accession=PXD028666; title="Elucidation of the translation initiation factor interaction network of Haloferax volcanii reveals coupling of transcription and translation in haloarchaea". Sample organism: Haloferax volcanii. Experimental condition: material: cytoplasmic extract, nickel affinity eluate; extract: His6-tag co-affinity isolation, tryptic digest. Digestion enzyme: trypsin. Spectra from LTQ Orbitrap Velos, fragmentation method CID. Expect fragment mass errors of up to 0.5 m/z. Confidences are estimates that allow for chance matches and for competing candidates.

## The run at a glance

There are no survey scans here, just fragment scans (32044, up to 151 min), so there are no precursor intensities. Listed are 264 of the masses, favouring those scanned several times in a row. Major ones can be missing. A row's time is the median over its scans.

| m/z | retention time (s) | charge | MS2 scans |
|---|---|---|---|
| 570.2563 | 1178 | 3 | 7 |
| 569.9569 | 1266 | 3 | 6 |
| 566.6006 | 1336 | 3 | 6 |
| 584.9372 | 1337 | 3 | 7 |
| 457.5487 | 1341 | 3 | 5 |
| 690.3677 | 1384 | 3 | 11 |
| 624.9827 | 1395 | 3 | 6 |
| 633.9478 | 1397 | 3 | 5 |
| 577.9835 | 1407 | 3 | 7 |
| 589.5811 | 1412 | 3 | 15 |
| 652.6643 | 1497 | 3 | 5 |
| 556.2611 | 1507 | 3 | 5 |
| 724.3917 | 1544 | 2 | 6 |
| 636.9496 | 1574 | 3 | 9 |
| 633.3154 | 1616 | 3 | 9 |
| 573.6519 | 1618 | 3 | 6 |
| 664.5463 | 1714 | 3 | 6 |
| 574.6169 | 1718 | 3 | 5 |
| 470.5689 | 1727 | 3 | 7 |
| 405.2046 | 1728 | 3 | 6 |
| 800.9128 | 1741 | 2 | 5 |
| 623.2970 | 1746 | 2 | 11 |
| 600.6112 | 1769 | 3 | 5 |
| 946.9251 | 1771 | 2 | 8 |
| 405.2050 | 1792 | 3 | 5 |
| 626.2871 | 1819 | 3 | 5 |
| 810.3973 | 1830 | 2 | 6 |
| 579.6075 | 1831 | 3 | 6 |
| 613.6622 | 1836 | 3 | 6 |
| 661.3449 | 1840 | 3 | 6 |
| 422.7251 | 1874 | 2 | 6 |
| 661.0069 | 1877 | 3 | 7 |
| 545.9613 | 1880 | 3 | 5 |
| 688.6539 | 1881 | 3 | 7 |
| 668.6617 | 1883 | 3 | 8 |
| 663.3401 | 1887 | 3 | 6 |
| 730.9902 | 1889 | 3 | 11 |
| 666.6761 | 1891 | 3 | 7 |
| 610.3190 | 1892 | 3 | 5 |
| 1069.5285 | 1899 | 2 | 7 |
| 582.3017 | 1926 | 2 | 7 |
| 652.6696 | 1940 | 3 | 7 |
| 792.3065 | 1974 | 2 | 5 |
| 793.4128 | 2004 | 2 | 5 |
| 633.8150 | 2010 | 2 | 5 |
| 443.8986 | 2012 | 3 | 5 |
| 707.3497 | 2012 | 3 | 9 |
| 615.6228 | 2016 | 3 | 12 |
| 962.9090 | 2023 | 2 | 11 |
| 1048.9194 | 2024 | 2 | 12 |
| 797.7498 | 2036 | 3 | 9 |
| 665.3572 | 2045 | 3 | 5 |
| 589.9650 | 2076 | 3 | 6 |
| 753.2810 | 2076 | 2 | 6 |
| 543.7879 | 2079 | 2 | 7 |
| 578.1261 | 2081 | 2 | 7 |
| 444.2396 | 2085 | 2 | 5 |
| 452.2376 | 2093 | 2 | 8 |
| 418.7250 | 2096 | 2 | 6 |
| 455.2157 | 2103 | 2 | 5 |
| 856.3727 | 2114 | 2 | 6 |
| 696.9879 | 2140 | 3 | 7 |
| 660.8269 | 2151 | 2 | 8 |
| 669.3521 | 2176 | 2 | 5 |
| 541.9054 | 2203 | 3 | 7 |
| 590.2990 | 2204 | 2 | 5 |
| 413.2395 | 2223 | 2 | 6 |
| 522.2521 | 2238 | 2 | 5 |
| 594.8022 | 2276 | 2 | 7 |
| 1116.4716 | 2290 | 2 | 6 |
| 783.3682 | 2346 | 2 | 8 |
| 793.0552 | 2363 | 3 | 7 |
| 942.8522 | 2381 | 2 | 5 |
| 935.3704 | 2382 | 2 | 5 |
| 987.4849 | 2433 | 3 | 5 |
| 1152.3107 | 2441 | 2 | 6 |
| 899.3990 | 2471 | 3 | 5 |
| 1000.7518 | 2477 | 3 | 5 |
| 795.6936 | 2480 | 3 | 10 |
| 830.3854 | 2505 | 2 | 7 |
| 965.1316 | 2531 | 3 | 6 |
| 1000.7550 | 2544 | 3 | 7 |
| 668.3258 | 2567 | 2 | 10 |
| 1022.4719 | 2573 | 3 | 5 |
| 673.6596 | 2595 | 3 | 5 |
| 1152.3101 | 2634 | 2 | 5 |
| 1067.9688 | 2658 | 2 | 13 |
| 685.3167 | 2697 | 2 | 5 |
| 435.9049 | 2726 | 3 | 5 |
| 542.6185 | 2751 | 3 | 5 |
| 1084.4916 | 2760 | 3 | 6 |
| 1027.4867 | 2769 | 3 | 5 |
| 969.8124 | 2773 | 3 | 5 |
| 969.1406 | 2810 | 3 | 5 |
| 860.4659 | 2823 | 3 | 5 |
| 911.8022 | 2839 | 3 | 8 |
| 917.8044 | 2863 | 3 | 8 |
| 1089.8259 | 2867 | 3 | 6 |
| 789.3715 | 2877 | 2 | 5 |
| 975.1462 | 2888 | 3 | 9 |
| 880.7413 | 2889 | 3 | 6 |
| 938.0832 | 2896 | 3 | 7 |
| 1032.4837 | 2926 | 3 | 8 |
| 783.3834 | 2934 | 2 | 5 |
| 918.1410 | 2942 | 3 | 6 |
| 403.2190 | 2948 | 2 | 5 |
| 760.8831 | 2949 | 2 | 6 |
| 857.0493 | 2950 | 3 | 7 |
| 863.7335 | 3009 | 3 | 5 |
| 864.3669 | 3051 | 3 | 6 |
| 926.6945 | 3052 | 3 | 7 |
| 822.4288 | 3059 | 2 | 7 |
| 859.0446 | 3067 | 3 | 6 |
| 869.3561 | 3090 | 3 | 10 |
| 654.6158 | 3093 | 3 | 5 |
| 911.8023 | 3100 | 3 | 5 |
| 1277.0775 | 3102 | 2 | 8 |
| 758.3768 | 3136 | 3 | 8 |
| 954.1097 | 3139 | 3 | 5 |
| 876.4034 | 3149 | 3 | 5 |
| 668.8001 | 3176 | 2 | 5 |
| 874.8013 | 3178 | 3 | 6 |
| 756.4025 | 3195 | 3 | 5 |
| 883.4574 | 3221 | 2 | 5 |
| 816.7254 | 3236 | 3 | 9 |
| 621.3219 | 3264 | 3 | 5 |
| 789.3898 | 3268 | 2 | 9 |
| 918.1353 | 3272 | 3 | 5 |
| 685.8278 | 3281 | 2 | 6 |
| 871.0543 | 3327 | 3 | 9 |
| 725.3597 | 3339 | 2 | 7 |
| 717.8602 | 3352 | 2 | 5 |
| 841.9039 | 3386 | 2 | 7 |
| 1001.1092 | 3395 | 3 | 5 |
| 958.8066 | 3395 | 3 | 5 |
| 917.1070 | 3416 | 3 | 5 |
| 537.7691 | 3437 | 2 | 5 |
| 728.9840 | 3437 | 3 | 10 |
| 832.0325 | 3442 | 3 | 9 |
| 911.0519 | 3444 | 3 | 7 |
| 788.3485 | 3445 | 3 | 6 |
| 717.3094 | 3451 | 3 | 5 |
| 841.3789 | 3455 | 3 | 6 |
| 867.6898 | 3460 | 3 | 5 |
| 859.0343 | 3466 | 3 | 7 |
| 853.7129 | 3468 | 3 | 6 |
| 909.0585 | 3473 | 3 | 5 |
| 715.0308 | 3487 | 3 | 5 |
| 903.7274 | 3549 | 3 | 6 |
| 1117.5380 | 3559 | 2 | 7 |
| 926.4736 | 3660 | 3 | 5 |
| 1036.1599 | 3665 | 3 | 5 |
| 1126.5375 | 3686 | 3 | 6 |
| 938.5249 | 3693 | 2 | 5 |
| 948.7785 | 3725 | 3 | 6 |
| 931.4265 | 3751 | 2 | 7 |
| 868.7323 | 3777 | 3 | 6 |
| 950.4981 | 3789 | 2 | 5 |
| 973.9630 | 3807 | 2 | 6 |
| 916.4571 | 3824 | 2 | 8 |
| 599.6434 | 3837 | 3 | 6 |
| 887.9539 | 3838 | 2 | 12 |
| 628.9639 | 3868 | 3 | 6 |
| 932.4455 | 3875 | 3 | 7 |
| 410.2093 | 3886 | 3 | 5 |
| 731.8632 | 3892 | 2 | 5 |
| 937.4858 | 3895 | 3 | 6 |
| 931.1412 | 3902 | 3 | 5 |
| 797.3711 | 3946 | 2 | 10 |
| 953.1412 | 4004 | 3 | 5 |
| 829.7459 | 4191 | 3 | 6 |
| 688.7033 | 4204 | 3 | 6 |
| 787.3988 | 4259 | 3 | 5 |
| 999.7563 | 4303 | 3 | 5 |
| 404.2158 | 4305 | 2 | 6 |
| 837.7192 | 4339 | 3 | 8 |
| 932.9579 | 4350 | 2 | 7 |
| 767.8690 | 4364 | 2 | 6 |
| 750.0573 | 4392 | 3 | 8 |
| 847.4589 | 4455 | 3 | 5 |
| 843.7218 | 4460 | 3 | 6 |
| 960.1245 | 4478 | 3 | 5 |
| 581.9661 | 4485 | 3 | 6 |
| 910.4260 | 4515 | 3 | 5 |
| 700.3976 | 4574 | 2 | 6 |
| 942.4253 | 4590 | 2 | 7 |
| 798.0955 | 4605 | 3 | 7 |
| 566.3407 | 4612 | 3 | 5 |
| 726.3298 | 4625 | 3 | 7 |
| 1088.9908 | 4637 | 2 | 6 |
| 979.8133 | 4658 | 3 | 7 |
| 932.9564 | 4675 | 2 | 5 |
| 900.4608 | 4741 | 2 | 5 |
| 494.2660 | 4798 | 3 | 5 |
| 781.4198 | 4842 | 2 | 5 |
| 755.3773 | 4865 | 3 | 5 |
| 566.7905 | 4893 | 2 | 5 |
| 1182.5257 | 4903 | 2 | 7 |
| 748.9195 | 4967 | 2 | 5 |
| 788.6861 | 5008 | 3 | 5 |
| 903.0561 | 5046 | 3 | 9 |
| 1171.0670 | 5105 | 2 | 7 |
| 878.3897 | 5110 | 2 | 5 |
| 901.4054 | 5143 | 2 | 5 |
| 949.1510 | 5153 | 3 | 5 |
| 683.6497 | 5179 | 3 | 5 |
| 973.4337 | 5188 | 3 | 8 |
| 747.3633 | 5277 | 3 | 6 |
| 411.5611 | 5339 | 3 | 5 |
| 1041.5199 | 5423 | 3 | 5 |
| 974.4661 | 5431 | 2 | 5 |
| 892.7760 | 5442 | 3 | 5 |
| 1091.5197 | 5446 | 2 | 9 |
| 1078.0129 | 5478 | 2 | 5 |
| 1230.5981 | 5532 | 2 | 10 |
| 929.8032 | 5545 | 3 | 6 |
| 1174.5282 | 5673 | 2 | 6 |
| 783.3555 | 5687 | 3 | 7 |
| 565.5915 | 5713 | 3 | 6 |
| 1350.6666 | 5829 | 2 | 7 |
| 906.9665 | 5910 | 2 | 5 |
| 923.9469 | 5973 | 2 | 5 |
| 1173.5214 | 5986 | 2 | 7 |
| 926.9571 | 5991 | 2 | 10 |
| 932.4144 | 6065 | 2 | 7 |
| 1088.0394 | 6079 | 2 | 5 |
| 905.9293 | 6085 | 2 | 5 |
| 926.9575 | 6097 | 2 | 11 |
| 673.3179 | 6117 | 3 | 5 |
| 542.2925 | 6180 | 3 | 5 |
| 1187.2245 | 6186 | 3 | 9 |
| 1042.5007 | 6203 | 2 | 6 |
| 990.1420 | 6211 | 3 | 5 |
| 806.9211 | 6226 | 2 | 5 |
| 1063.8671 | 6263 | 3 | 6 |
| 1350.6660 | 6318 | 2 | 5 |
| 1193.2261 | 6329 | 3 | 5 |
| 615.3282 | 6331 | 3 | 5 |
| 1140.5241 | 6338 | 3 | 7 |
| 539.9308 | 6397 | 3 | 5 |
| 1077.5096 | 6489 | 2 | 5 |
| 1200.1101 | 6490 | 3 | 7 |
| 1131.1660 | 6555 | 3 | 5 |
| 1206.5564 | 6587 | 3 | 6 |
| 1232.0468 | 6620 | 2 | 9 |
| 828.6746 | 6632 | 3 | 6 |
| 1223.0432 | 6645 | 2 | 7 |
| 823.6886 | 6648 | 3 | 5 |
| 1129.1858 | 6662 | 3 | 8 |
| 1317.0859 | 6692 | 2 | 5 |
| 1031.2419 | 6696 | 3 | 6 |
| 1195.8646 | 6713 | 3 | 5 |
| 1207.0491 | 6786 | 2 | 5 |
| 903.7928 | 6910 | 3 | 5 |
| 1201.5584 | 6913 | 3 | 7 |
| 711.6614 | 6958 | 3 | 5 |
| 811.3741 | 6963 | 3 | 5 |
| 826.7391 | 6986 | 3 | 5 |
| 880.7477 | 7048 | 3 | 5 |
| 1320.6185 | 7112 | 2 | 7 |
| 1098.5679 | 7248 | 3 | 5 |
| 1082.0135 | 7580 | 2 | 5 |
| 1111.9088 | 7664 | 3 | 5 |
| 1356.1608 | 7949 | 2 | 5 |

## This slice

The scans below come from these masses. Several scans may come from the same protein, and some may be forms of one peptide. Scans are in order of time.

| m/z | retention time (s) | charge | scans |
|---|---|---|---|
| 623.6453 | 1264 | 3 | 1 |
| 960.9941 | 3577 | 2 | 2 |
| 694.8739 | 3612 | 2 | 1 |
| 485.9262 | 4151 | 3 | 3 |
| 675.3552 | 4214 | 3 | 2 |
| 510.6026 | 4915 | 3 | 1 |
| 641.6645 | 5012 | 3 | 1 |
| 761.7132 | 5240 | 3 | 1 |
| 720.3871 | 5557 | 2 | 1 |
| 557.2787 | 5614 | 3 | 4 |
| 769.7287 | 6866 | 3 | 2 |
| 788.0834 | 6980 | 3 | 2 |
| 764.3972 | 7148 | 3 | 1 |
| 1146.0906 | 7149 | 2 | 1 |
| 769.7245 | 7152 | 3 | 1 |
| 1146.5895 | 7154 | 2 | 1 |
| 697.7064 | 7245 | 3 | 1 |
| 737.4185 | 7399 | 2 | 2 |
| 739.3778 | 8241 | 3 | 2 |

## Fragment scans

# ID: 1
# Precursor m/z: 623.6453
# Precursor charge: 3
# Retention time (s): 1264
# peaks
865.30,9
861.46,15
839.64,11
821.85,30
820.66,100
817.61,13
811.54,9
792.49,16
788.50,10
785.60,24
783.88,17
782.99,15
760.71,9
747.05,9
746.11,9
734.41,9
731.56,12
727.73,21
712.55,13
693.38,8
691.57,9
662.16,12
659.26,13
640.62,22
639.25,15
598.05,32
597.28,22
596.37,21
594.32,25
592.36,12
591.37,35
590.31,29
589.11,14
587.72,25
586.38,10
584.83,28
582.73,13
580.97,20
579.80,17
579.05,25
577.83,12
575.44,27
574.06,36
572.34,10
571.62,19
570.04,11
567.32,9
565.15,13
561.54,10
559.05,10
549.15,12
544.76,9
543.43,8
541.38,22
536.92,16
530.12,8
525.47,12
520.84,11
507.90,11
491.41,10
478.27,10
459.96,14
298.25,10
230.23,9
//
Candidate: TKGEAGTGDVNQAVTHQR (confidence 0.99)
Source protein: Pyridoxal 5'-phosphate synthase subunit PdxS (pdxS, A0A8T5D3Q7)
Assignments: 820.66 -> y16++, 541.38 -> y4, 783.88 -> b16++, 230.23 -> b2

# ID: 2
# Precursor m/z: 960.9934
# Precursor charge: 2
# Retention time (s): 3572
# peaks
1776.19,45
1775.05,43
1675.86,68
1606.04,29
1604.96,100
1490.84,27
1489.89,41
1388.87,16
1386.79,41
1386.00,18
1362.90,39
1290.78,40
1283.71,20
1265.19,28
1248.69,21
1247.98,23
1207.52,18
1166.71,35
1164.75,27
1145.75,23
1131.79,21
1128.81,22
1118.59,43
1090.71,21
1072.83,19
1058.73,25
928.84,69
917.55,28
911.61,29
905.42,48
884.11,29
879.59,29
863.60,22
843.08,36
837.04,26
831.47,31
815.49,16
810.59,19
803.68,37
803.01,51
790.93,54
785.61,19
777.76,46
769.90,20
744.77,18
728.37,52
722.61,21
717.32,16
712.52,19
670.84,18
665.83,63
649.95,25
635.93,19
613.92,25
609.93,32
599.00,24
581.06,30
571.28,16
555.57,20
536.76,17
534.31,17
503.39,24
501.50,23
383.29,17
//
Candidate: SMSARGQLGGLSTATADAVK (confidence 0.99)
Source protein: Methylmalonyl Co-A mutase-associated GTPase MeaB (meaB, A0A558G8S4)
Assignments: 1604.96 -> b17, 1675.86 -> b18, 803.01 -> b17++, 1776.19 -> b19 13C, 1775.05 -> b19, 1489.89 -> b16, 831.47 -> b8, 1606.04 -> b17 13C, 917.55 -> y19++ or a10, 1490.84 -> b16 13C, 1058.73 -> b11, 503.39 -> y5, 1145.75 -> b12, 1128.81 -> b12-NH3, 863.60 -> y9, 1090.71 -> y12, 1388.87 -> y15

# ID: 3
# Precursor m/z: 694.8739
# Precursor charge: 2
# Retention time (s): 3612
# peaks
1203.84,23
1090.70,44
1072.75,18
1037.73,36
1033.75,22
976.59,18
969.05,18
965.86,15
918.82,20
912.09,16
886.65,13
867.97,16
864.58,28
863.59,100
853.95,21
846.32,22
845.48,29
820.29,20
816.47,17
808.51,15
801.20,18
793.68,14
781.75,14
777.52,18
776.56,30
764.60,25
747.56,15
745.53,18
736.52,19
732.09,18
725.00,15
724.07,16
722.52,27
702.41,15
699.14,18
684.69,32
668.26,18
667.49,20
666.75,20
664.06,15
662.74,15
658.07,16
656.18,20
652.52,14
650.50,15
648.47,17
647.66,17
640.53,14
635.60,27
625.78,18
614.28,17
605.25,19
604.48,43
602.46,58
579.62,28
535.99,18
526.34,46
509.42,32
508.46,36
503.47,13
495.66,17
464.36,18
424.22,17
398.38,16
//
Against scan 2, the neutral mass is about 532.24 Da lighter. Recurring here: scan 2's y5, y9 and y12. Moved by the same mass: that scan's b11 to 526.34 (b6 here), b17 to 1072.75 (b12 here).
Candidate: GQLGGLSTATADAVK (confidence 0.99)
Source protein: Methylmalonyl Co-A mutase-associated GTPase MeaB (meaB, A0A558G8S4)
Assignments: 863.59 -> y9, 602.46 -> y13++, 526.34 -> b6, 1090.70 -> y12, 604.48 -> y6, 508.46 -> b6-H2O, 776.56 -> y8, 864.58 -> y9 13C, 1203.84 -> y13, 1033.75 -> y11, 1072.75 -> b12, 976.59 -> y10, 777.52 -> y8 13C, 503.47 -> y5, 886.65 -> b10

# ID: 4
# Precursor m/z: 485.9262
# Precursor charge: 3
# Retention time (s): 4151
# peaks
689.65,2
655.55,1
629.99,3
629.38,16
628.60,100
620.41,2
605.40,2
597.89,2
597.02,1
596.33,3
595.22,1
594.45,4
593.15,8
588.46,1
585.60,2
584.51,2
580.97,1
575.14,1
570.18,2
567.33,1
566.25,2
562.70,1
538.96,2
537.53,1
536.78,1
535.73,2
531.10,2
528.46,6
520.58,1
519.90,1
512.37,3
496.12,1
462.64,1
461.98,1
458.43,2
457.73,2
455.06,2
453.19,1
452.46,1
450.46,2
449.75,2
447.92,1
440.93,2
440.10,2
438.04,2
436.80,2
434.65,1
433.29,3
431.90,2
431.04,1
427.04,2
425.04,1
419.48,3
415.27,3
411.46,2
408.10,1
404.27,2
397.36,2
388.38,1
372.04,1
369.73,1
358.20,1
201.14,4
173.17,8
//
Candidate: TVAELQEM[Oxidation]IHLR (confidence 0.98)
Source protein: Methylmalonyl Co-A mutase-associated GTPase MeaB (meaB, A0A558G8S4)
Assignments: 628.60 -> y10++, 173.17 -> a2, 528.46 -> y8++, 201.14 -> b2

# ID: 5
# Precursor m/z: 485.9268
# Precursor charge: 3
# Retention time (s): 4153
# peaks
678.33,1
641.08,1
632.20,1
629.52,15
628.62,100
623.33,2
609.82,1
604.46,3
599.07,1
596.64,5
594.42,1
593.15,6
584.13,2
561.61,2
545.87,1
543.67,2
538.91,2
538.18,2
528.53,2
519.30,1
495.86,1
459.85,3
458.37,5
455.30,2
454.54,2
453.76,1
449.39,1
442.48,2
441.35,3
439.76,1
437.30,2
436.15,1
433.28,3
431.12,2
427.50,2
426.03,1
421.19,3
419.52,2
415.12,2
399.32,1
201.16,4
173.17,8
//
Same precursor as scan 4 and at about the same time. The peaks in common include that scan's b2, y8++ and y10++.
Candidate: TVAELQEM[Oxidation]IHLR (confidence 0.90)
Source protein: Methylmalonyl Co-A mutase-associated GTPase MeaB (meaB, A0A558G8S4)
Assignments: 628.62 -> y10++, 173.17 -> a2, 593.15 -> y9++, 201.16 -> b2, 459.85 -> b8++, 528.53 -> y8++

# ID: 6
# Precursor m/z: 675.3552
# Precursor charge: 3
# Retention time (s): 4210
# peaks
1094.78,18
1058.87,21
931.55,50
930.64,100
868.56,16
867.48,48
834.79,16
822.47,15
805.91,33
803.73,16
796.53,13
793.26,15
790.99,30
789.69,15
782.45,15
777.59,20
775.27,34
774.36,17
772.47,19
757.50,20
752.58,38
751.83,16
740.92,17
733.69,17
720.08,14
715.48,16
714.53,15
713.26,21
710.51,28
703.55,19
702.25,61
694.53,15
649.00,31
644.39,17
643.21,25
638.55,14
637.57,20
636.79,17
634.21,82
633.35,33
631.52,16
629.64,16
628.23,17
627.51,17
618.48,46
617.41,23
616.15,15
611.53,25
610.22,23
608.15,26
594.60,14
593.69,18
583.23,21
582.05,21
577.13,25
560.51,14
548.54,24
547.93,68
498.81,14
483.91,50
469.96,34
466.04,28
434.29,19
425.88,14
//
Candidate: GRPSLVAADVQPMPETVEK (confidence 0.99)
Source protein: DUF460 domain-containing protein (JK351_05855, A0A8T5CK86)
Assignments: 930.64 -> y8, 547.93 -> b11++, 702.25 -> y6, 483.91 -> b10++, 931.55 -> y8 13C, 867.48 -> b9, 752.58 -> b8, 775.27 -> b15++, 710.51 -> b14++, 757.50 -> y14++, 434.29 -> b9++, 636.79 -> y11++, 868.56 -> b9 13C

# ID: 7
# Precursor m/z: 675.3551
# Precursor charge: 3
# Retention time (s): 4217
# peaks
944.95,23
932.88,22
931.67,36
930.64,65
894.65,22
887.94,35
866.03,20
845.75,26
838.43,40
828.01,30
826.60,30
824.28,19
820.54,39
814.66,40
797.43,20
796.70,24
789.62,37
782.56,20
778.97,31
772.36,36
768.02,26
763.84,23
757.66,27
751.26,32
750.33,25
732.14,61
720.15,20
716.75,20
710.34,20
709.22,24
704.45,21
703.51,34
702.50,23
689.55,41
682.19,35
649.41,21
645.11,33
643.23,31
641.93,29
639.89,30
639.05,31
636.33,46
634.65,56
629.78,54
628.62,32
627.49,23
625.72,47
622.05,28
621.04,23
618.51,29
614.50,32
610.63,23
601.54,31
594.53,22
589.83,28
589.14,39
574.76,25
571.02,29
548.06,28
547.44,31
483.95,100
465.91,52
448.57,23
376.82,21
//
The same precursor as scan 6 and at about the same time. The peaks in common include scan 6's b10++, b11++, y6 and y14++.
Candidate: GRPSLVAADVQPMPETVEK (confidence 0.90)
Source protein: DUF460 domain-containing protein (JK351_05855, A0A8T5CK86)
Assignments: 483.95 -> b10++, 548.06 -> b11++, 757.66 -> y14++, 702.50 -> y6, 376.82 -> b8++

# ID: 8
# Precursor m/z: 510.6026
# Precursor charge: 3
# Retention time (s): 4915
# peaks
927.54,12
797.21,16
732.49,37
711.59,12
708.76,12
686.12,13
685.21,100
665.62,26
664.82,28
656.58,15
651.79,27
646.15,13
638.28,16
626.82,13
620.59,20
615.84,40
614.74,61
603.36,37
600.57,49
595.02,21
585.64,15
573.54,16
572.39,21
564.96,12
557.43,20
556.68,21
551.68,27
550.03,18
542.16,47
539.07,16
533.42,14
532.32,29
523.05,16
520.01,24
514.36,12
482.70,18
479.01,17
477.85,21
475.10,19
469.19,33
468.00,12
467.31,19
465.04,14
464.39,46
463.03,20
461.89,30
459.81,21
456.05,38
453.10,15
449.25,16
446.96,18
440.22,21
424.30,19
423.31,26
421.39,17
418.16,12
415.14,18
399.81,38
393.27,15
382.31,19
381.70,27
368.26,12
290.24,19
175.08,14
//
Candidate: SDVNRLLEAELDR (confidence 0.99)
Source protein: Methylmalonyl Co-A mutase-associated GTPase MeaB (meaB, A0A558G8S4)
Assignments: 685.21 -> b6, 614.74 -> y10++, 464.39 -> b8++, 399.81 -> b7++, 603.36 -> y5, 732.49 -> y6, 532.32 -> y4, 423.31 -> y7++, 572.39 -> b5, 290.24 -> y2, 175.08 -> y1 or a2, 686.12 -> b6 13C, 927.54 -> b8

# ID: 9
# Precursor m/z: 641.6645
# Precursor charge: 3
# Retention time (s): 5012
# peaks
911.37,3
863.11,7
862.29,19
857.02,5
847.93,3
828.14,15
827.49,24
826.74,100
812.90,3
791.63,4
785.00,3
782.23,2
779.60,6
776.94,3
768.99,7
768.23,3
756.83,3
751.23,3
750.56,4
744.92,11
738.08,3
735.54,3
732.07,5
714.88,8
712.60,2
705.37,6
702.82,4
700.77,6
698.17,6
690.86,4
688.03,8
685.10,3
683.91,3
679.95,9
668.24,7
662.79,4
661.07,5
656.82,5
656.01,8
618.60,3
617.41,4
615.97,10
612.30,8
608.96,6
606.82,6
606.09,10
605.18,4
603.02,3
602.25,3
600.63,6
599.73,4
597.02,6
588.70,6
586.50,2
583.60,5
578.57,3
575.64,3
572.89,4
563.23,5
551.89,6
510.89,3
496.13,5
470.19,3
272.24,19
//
Candidate: TVAELQEMIHLRDDPR (confidence 0.90)
Source protein: Methylmalonyl Co-A mutase-associated GTPase MeaB (meaB, A0A558G8S4)
Assignments: 826.74 -> y13++ or b14++, 272.24 -> y2 or b3, 862.29 -> y14++

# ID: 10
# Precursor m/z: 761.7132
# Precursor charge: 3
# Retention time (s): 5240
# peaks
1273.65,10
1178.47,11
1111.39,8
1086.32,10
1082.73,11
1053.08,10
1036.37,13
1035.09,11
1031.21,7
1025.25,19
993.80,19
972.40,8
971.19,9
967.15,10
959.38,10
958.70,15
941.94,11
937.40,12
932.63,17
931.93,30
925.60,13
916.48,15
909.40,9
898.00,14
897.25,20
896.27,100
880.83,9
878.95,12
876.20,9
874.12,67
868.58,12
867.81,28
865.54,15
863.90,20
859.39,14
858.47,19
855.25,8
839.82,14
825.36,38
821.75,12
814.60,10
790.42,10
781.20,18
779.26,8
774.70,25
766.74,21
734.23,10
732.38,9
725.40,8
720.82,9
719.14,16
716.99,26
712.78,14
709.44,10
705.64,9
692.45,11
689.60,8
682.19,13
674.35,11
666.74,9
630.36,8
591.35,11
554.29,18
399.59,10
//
Candidate: SFDAAGWAPASDIPVDEKLHR isolated at M+1 (confidence 0.50); something unlisted (confidence 0.50)
Source protein: DUF460 domain-containing protein (JK351_05855, A0A8T5CK86), if the peptide is right
Assignments: 896.27 -> y16++ or y7, 931.93 -> y17++, 867.81 -> y15++, 774.70 -> y14++, 865.54 -> b17++, 967.15 -> y18++

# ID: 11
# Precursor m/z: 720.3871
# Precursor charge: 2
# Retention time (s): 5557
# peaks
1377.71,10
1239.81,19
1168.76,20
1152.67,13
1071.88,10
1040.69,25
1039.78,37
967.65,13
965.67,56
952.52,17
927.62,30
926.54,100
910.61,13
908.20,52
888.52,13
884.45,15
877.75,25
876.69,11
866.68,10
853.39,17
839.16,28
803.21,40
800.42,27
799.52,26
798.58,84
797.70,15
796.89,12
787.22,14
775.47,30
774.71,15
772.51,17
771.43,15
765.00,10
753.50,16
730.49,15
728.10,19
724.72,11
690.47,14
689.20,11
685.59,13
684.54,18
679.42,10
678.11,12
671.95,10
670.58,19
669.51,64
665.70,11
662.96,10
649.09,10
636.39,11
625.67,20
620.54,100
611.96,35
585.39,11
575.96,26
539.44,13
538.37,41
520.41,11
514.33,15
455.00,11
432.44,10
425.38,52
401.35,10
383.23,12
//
Candidate: TVAELQEMIHLR (confidence 0.99)
Source protein: Methylmalonyl Co-A mutase-associated GTPase MeaB (meaB, A0A558G8S4)
Assignments: 926.54 -> y7, 620.54 -> y10++, 798.58 -> y6, 669.51 -> y5, 425.38 -> y3, 538.37 -> y4, 1039.78 -> y8, 927.62 -> y7 13C, 799.52 -> y6 13C, 1040.69 -> y8 13C, 1168.76 -> y9, 670.58 -> y5 13C, 1239.81 -> y10, 753.50 -> b7-H2O, 884.45 -> b8-H2O, 771.43 -> b7, 514.33 -> b5, 539.44 -> y4 13C, 1152.67 -> b10, 383.23 -> b4-H2O, 520.41 -> y4-H2O or y8++, 401.35 -> b4

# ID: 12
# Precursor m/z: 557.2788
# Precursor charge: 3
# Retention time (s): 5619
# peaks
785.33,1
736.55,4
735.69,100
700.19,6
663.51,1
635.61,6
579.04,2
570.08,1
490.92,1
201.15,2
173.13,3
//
Against scan 5, the neutral mass is about 214.06 Da heavier. Recurring here: that scan's b2. Shifted by that mass, divided by the ion's charge: that scan's y8++ to 635.61 (y10++ here), y9++ to 700.19 (y11++ here), y10++ to 735.69 (y12++ here).
Candidate: TVAELQEMIHLRDD (confidence 0.90)
Source protein: Methylmalonyl Co-A mutase-associated GTPase MeaB (meaB, A0A558G8S4)
Assignments: 735.69 -> y12++, 635.61 -> y10++, 700.19 -> y11++, 173.13 -> a2, 201.15 -> b2

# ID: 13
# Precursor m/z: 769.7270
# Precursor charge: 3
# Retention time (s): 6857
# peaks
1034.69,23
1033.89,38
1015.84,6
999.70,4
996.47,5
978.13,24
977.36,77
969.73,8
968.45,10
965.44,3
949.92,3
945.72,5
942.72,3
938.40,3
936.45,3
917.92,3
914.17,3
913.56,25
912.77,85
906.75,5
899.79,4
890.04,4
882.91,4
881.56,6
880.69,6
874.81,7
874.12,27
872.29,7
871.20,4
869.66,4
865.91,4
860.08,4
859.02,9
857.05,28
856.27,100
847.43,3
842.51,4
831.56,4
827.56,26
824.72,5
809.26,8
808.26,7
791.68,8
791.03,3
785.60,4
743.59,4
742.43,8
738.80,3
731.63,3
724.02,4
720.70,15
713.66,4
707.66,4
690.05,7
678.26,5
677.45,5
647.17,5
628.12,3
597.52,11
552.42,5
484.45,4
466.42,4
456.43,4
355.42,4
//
Candidate: AGILEIGDVFVVNKADM[Oxidation]EGASR (confidence 0.90)
Source protein: Methylmalonyl Co-A mutase-associated GTPase MeaB (meaB, A0A558G8S4)
Assignments: 856.27 -> y16++, 912.77 -> y17++, 977.36 -> y18++, 1033.89 -> y19++, 827.56 -> y15++, 720.70 -> y13++, 597.52 -> y11++ or b6, 968.45 -> y18-NH3++ or y18-H2O++

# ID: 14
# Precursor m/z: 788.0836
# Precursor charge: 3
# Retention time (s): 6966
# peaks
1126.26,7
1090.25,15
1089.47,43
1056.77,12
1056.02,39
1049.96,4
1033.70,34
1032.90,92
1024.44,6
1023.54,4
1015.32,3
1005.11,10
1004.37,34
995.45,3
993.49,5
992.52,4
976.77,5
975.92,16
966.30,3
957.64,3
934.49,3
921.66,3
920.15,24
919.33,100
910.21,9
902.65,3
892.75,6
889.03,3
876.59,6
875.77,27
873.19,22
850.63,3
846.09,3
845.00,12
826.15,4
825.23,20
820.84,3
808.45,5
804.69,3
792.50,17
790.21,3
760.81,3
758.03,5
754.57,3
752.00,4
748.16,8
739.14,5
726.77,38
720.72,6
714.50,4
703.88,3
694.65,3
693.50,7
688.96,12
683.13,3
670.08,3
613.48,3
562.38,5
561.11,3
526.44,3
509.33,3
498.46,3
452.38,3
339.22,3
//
Candidate: GQLGGLSTATADAVKALDAFGKDR (confidence 0.99)
Source protein: Methylmalonyl Co-A mutase-associated GTPase MeaB (meaB, A0A558G8S4)
Assignments: 919.33 -> y18++, 1032.90 -> y21++, 1089.47 -> y22++, 726.77 -> y22+++, 1004.37 -> y20++, 875.77 -> y17++, 825.23 -> y16++, 975.92 -> y19++, 688.96 -> y21+++, 910.21 -> y18-H2O++, 693.50 -> y6, 808.45 -> y7, 739.14 -> y14++, 714.50 -> b8, 992.52 -> y9, 526.44 -> b6, 694.65 -> y6 13C, 339.22 -> b4-NH3, 957.64 -> b11

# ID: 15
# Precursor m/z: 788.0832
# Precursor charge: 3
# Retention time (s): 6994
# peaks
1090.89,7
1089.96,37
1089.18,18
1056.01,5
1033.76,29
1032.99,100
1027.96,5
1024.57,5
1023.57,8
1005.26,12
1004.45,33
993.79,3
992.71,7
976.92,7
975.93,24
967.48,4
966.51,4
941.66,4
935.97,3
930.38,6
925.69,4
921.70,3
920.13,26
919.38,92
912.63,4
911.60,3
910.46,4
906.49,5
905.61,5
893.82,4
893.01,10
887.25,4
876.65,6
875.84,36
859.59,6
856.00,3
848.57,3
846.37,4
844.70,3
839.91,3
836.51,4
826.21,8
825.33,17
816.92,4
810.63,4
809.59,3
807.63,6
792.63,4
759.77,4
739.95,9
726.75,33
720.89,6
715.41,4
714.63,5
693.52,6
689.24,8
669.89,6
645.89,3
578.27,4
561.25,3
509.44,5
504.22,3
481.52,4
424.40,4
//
The same precursor as scan 14 and at about the same time. Recurring here: scan 14's y16++, y17++, y18++, y19++, y20++, y21++, y22++ and y22+++.
Candidate: GQLGGLSTATADAVKALDAFGKDR (confidence 0.99)
Source protein: Methylmalonyl Co-A mutase-associated GTPase MeaB (meaB, A0A558G8S4)
Assignments: 1032.99 -> y21++, 919.38 -> y18++, 875.84 -> y17++, 726.75 -> y22+++, 1004.45 -> y20++, 975.93 -> y19++, 1089.18 -> y22++, 825.33 -> y16++, 1023.57 -> y21-H2O++, 693.52 -> y6, 645.89 -> y12++

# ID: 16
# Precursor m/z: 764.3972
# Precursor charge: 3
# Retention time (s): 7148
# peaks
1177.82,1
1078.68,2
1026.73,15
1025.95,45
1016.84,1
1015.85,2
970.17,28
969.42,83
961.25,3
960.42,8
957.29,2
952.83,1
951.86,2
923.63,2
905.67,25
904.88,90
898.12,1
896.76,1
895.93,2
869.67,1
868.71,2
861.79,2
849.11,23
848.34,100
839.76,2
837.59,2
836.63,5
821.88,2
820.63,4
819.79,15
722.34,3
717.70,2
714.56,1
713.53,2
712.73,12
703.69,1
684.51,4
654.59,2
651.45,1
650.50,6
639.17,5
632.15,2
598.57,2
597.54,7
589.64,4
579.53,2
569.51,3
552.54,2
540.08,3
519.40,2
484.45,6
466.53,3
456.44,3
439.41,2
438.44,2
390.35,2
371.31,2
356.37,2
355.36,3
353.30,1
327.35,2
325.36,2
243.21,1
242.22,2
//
Compared with scan 13, the neutral mass is about 15.99 Da lighter. Moved by the same mass, divided by the ion's charge: that scan's y13++ to 712.73, y15++ to 819.79, y16++ to 848.34, y17++ to 904.88, y18++ to 969.42.
Candidate: AGILEIGDVFVVNKADMEGASR (confidence 0.99)
Source protein: Methylmalonyl Co-A mutase-associated GTPase MeaB (meaB, A0A558G8S4)
Assignments: 848.34 -> y16++, 904.88 -> y17++, 969.42 -> y18++, 1025.95 -> y19++, 819.79 -> y15++, 712.73 -> y13++, 960.42 -> y18-H2O++, 597.54 -> b6, 484.45 -> b5, 650.50 -> y6, 639.17 -> y12++, 836.63 -> y8, 589.64 -> y11++, 569.51 -> a6, 540.08 -> y10++, 456.44 -> a5, 355.36 -> b4, 390.35 -> y4, 327.35 -> a4, 837.59 -> y8 13C, 868.71 -> b9, 598.57 -> b6 13C, 651.45 -> y6 13C, 869.67 -> b9 13C

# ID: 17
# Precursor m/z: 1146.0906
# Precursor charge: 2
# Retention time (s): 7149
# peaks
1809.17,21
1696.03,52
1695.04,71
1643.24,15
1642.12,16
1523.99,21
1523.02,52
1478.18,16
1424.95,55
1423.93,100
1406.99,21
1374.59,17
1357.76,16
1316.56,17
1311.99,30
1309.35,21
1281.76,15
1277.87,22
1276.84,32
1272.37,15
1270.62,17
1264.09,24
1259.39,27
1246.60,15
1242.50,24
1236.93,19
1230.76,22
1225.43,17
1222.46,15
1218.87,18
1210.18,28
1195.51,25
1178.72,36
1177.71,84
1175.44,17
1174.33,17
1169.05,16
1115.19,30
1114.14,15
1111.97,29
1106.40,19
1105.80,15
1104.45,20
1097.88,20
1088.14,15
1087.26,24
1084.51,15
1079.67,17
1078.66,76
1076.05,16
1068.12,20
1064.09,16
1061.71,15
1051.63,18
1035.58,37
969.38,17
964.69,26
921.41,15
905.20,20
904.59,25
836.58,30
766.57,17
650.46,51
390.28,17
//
The same neutral mass as scan 16, at another charge and at about the same time. Recurring here: scan 16's y4, y6, y8, y17++ and y18++.
Candidate: AGILEIGDVFVVNKADMEGASR (confidence 0.99)
Source protein: Methylmalonyl Co-A mutase-associated GTPase MeaB (meaB, A0A558G8S4)
Assignments: 1423.93 -> y13, 1177.71 -> y11, 1078.66 -> y10, 1695.04 -> y16, 1424.95 -> y13 13C, 1696.03 -> y16 13C, 1523.02 -> y14, 650.46 -> y6, 1178.72 -> y11 13C, 1276.84 -> y12, 836.58 -> y8, 964.69 -> y9, 904.59 -> y17++, 1277.87 -> y12 13C, 1523.99 -> y14 13C, 969.38 -> y18++, 1079.67 -> y10 13C, 390.28 -> y4, 1642.12 -> b16, 1061.71 -> y10-NH3, 1643.24 -> b16 13C

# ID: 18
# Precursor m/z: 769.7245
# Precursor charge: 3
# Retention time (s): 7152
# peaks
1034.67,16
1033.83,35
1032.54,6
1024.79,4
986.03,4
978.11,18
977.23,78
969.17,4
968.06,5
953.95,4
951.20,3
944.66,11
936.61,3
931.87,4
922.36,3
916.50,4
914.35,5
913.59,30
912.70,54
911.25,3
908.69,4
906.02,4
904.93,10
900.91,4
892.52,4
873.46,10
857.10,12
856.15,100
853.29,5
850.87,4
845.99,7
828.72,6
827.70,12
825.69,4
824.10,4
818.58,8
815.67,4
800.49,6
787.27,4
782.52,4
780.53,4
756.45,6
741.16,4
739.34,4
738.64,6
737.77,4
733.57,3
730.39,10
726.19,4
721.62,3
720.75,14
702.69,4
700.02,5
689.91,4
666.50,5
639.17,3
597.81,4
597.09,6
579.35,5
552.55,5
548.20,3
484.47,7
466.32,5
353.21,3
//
The same precursor as scan 13, but 5 min later. The peaks in common include that scan's y13++, y15++, y16++, y17++, y18++ and y19++.
Candidate: AGILEIGDVFVVNKADM[Oxidation]EGASR (confidence 0.90)
Source protein: Methylmalonyl Co-A mutase-associated GTPase MeaB (meaB, A0A558G8S4)
Assignments: 856.15 -> y16++, 977.23 -> y18++, 912.70 -> y17++, 1033.83 -> y19++, 720.75 -> y13++, 827.70 -> y15++

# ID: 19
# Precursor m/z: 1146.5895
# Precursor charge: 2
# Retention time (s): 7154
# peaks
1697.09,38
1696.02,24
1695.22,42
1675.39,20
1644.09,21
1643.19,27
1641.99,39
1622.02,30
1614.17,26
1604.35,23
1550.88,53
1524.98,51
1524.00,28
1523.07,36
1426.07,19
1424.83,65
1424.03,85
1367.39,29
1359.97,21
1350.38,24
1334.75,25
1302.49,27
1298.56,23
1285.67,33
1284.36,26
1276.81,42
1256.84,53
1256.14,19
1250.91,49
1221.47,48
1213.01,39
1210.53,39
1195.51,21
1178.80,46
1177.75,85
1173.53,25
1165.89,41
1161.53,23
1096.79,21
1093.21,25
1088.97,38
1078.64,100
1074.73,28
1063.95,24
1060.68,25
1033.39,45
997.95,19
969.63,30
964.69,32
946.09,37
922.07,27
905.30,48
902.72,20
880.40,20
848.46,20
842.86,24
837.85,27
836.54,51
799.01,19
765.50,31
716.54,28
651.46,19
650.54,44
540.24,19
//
Candidate: AGILEIGDVFVVNKADMEGASR isolated at M+1 (confidence 0.90)
Source protein: Methylmalonyl Co-A mutase-associated GTPase MeaB (meaB, A0A558G8S4)
Assignments: 1078.64 -> y10, 1177.75 -> y11, 1424.03 -> y13, 836.54 -> y8, 1178.80 -> y11 13C, 650.54 -> y6, 1695.22 -> y16, 1276.81 -> y12, 1641.99 -> b16, 1523.07 -> y14, 964.69 -> y9, 765.50 -> y7, 1524.00 -> y14 13C, 1060.68 -> y10-H2O, 1696.02 -> y16 13C, 1096.79 -> b11-H2O, 651.46 -> y6 13C

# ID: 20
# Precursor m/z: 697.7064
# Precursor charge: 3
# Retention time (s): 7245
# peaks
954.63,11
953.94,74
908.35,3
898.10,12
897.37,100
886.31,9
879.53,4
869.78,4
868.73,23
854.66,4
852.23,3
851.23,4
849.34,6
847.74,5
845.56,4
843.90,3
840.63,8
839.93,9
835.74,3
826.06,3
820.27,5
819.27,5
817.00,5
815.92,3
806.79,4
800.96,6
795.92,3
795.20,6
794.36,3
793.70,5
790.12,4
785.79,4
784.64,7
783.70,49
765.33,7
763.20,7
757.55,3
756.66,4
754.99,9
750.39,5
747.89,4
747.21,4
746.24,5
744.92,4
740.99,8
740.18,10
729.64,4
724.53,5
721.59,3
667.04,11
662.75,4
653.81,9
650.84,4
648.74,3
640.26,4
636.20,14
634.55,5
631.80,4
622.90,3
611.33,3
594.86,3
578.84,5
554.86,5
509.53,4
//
Relative to scan 15, the neutral mass is about 271.13 Da lighter. Moved by the same mass, divided by the ion's charge: scan 15's y17++ to 740.18 (y15++ here), y18++ to 783.70 (y16++ here), y19++ to 839.93 (y17++ here), y20++ to 868.73 (y18++ here), y21++ to 897.37 (y19++ here).
Candidate: GQLGGLSTATADAVKALDAFGK (confidence 0.99)
Source protein: Methylmalonyl Co-A mutase-associated GTPase MeaB (meaB, A0A558G8S4)
Assignments: 897.37 -> y19++, 953.94 -> y20++, 783.70 -> y16++, 868.73 -> y18++, 636.20 -> y20+++, 740.18 -> y15++, 653.81 -> y13++, 839.93 -> y17++, 886.31 -> b10

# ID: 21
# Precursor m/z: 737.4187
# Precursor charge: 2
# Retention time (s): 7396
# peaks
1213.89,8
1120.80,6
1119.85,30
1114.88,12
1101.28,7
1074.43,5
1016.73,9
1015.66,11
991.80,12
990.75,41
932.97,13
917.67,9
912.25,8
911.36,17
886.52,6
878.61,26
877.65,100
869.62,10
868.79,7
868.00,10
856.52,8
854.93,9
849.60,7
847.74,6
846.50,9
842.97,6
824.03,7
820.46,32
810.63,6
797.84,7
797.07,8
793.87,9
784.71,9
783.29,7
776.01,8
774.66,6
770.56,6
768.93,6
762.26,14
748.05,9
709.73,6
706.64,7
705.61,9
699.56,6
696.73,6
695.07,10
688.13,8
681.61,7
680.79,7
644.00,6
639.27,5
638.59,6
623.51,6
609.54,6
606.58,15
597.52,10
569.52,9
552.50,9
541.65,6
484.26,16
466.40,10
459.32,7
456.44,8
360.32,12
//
Against scan 17, the neutral mass is about 817.34 Da lighter. Shifted by that mass: that scan's y11 to 360.32 (y3 here), y12 to 459.32 (y4 here), y13 to 606.58 (y5 here), y14 to 705.61 (y6 here), y16 to 877.65 (y8 here).
Candidate: AGILEIGDVFVVNK (confidence 0.99)
Source protein: Methylmalonyl Co-A mutase-associated GTPase MeaB (meaB, A0A558G8S4)
Assignments: 877.65 -> y8, 990.75 -> y9, 820.46 -> y7, 1119.85 -> y10, 878.61 -> y8 13C, 484.26 -> b5, 606.58 -> y5, 991.80 -> y9 13C, 360.32 -> y3, 1114.88 -> b11, 1015.66 -> b10, 597.52 -> b6, 466.40 -> b5-H2O, 705.61 -> y6, 569.52 -> a6, 1016.73 -> b10 13C, 1213.89 -> b12, 456.44 -> a5, 459.32 -> y4, 1120.80 -> y10 13C

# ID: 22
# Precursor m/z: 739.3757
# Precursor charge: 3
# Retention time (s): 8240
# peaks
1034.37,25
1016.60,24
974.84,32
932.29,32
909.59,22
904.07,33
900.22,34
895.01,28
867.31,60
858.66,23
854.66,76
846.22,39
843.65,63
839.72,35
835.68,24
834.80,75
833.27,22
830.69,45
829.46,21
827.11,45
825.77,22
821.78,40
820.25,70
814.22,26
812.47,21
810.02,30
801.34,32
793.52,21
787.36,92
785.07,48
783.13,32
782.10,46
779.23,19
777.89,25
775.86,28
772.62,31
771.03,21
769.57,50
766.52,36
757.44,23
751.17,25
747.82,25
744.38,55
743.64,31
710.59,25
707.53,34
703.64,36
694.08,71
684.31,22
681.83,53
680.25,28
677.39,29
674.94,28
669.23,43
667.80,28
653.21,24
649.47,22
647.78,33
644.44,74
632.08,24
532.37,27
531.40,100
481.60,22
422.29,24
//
Candidate: MADPETVTEIIDAVSIPVMGK (confidence 0.90)
Source protein: Pyridoxal 5'-phosphate synthase subunit PdxS (pdxS, A0A8T5D3Q7)
Assignments: 531.40 -> y5, 787.36 -> b15++, 644.44 -> y6, 694.08 -> b13++, 843.65 -> b16++, 744.38 -> b7, 830.69 -> y8, 743.64 -> b14++, 532.37 -> y5 13C, 1016.60 -> y10, 649.47 -> b12-H2O++, 812.47 -> y8-H2O

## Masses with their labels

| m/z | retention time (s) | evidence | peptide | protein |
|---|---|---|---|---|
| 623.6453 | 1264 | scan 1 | TKGEAGTGDVNQAVTHQR | pdxS |
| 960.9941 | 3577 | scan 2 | SMSARGQLGGLSTATADAVK | meaB |
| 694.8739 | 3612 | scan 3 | GQLGGLSTATADAVK | meaB |
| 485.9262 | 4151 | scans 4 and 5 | TVAELQEM[Oxidation]IHLR | meaB |
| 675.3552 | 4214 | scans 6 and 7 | GRPSLVAADVQPMPETVEK | DUF460 domain-containing protein (A0A8T5CK86) |
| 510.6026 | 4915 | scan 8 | SDVNRLLEAELDR | meaB |
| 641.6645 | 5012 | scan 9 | TVAELQEMIHLRDDPR | meaB |
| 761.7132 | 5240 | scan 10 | SFDAAGWAPASDIPVDEKLHR isolated at M+1 (uncertain) | DUF460 domain-containing protein (A0A8T5CK86), if the peptide is right |
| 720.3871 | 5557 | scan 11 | TVAELQEMIHLR | meaB |
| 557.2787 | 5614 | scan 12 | TVAELQEMIHLRDD | meaB |
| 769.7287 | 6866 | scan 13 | AGILEIGDVFVVNKADM[Oxidation]EGASR | meaB |
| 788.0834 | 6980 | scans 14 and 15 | GQLGGLSTATADAVKALDAFGKDR | meaB |
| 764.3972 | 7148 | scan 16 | AGILEIGDVFVVNKADMEGASR | meaB |
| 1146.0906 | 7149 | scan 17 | AGILEIGDVFVVNKADMEGASR | meaB |
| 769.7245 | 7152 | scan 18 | AGILEIGDVFVVNKADM[Oxidation]EGASR | meaB |
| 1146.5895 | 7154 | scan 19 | AGILEIGDVFVVNKADMEGASR isolated at M+1 | meaB |
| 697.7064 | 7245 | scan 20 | GQLGGLSTATADAVKALDAFGK | meaB |
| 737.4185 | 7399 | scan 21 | AGILEIGDVFVVNK | meaB |
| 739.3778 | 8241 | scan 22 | MADPETVTEIIDAVSIPVMGK | pdxS |

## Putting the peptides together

- Scans 1 and 22: 2 peptides of Pyridoxal 5'-phosphate synthase subunit PdxS (pdxS, A0A8T5D3Q7). These scans cover residues 69-89 and 156-173 of its 302 residues.
- Scans 2, 3, 4, 5, 8, 9, 11, 12, 13, 14, 15, 16, 17, 18, 19, 20 and 21: 10 peptides of Methylmalonyl Co-A mutase-associated GTPase MeaB (meaB, A0A558G8S4). These scans cover residues 116-144, 183-220 and 320-332 of its 370 residues.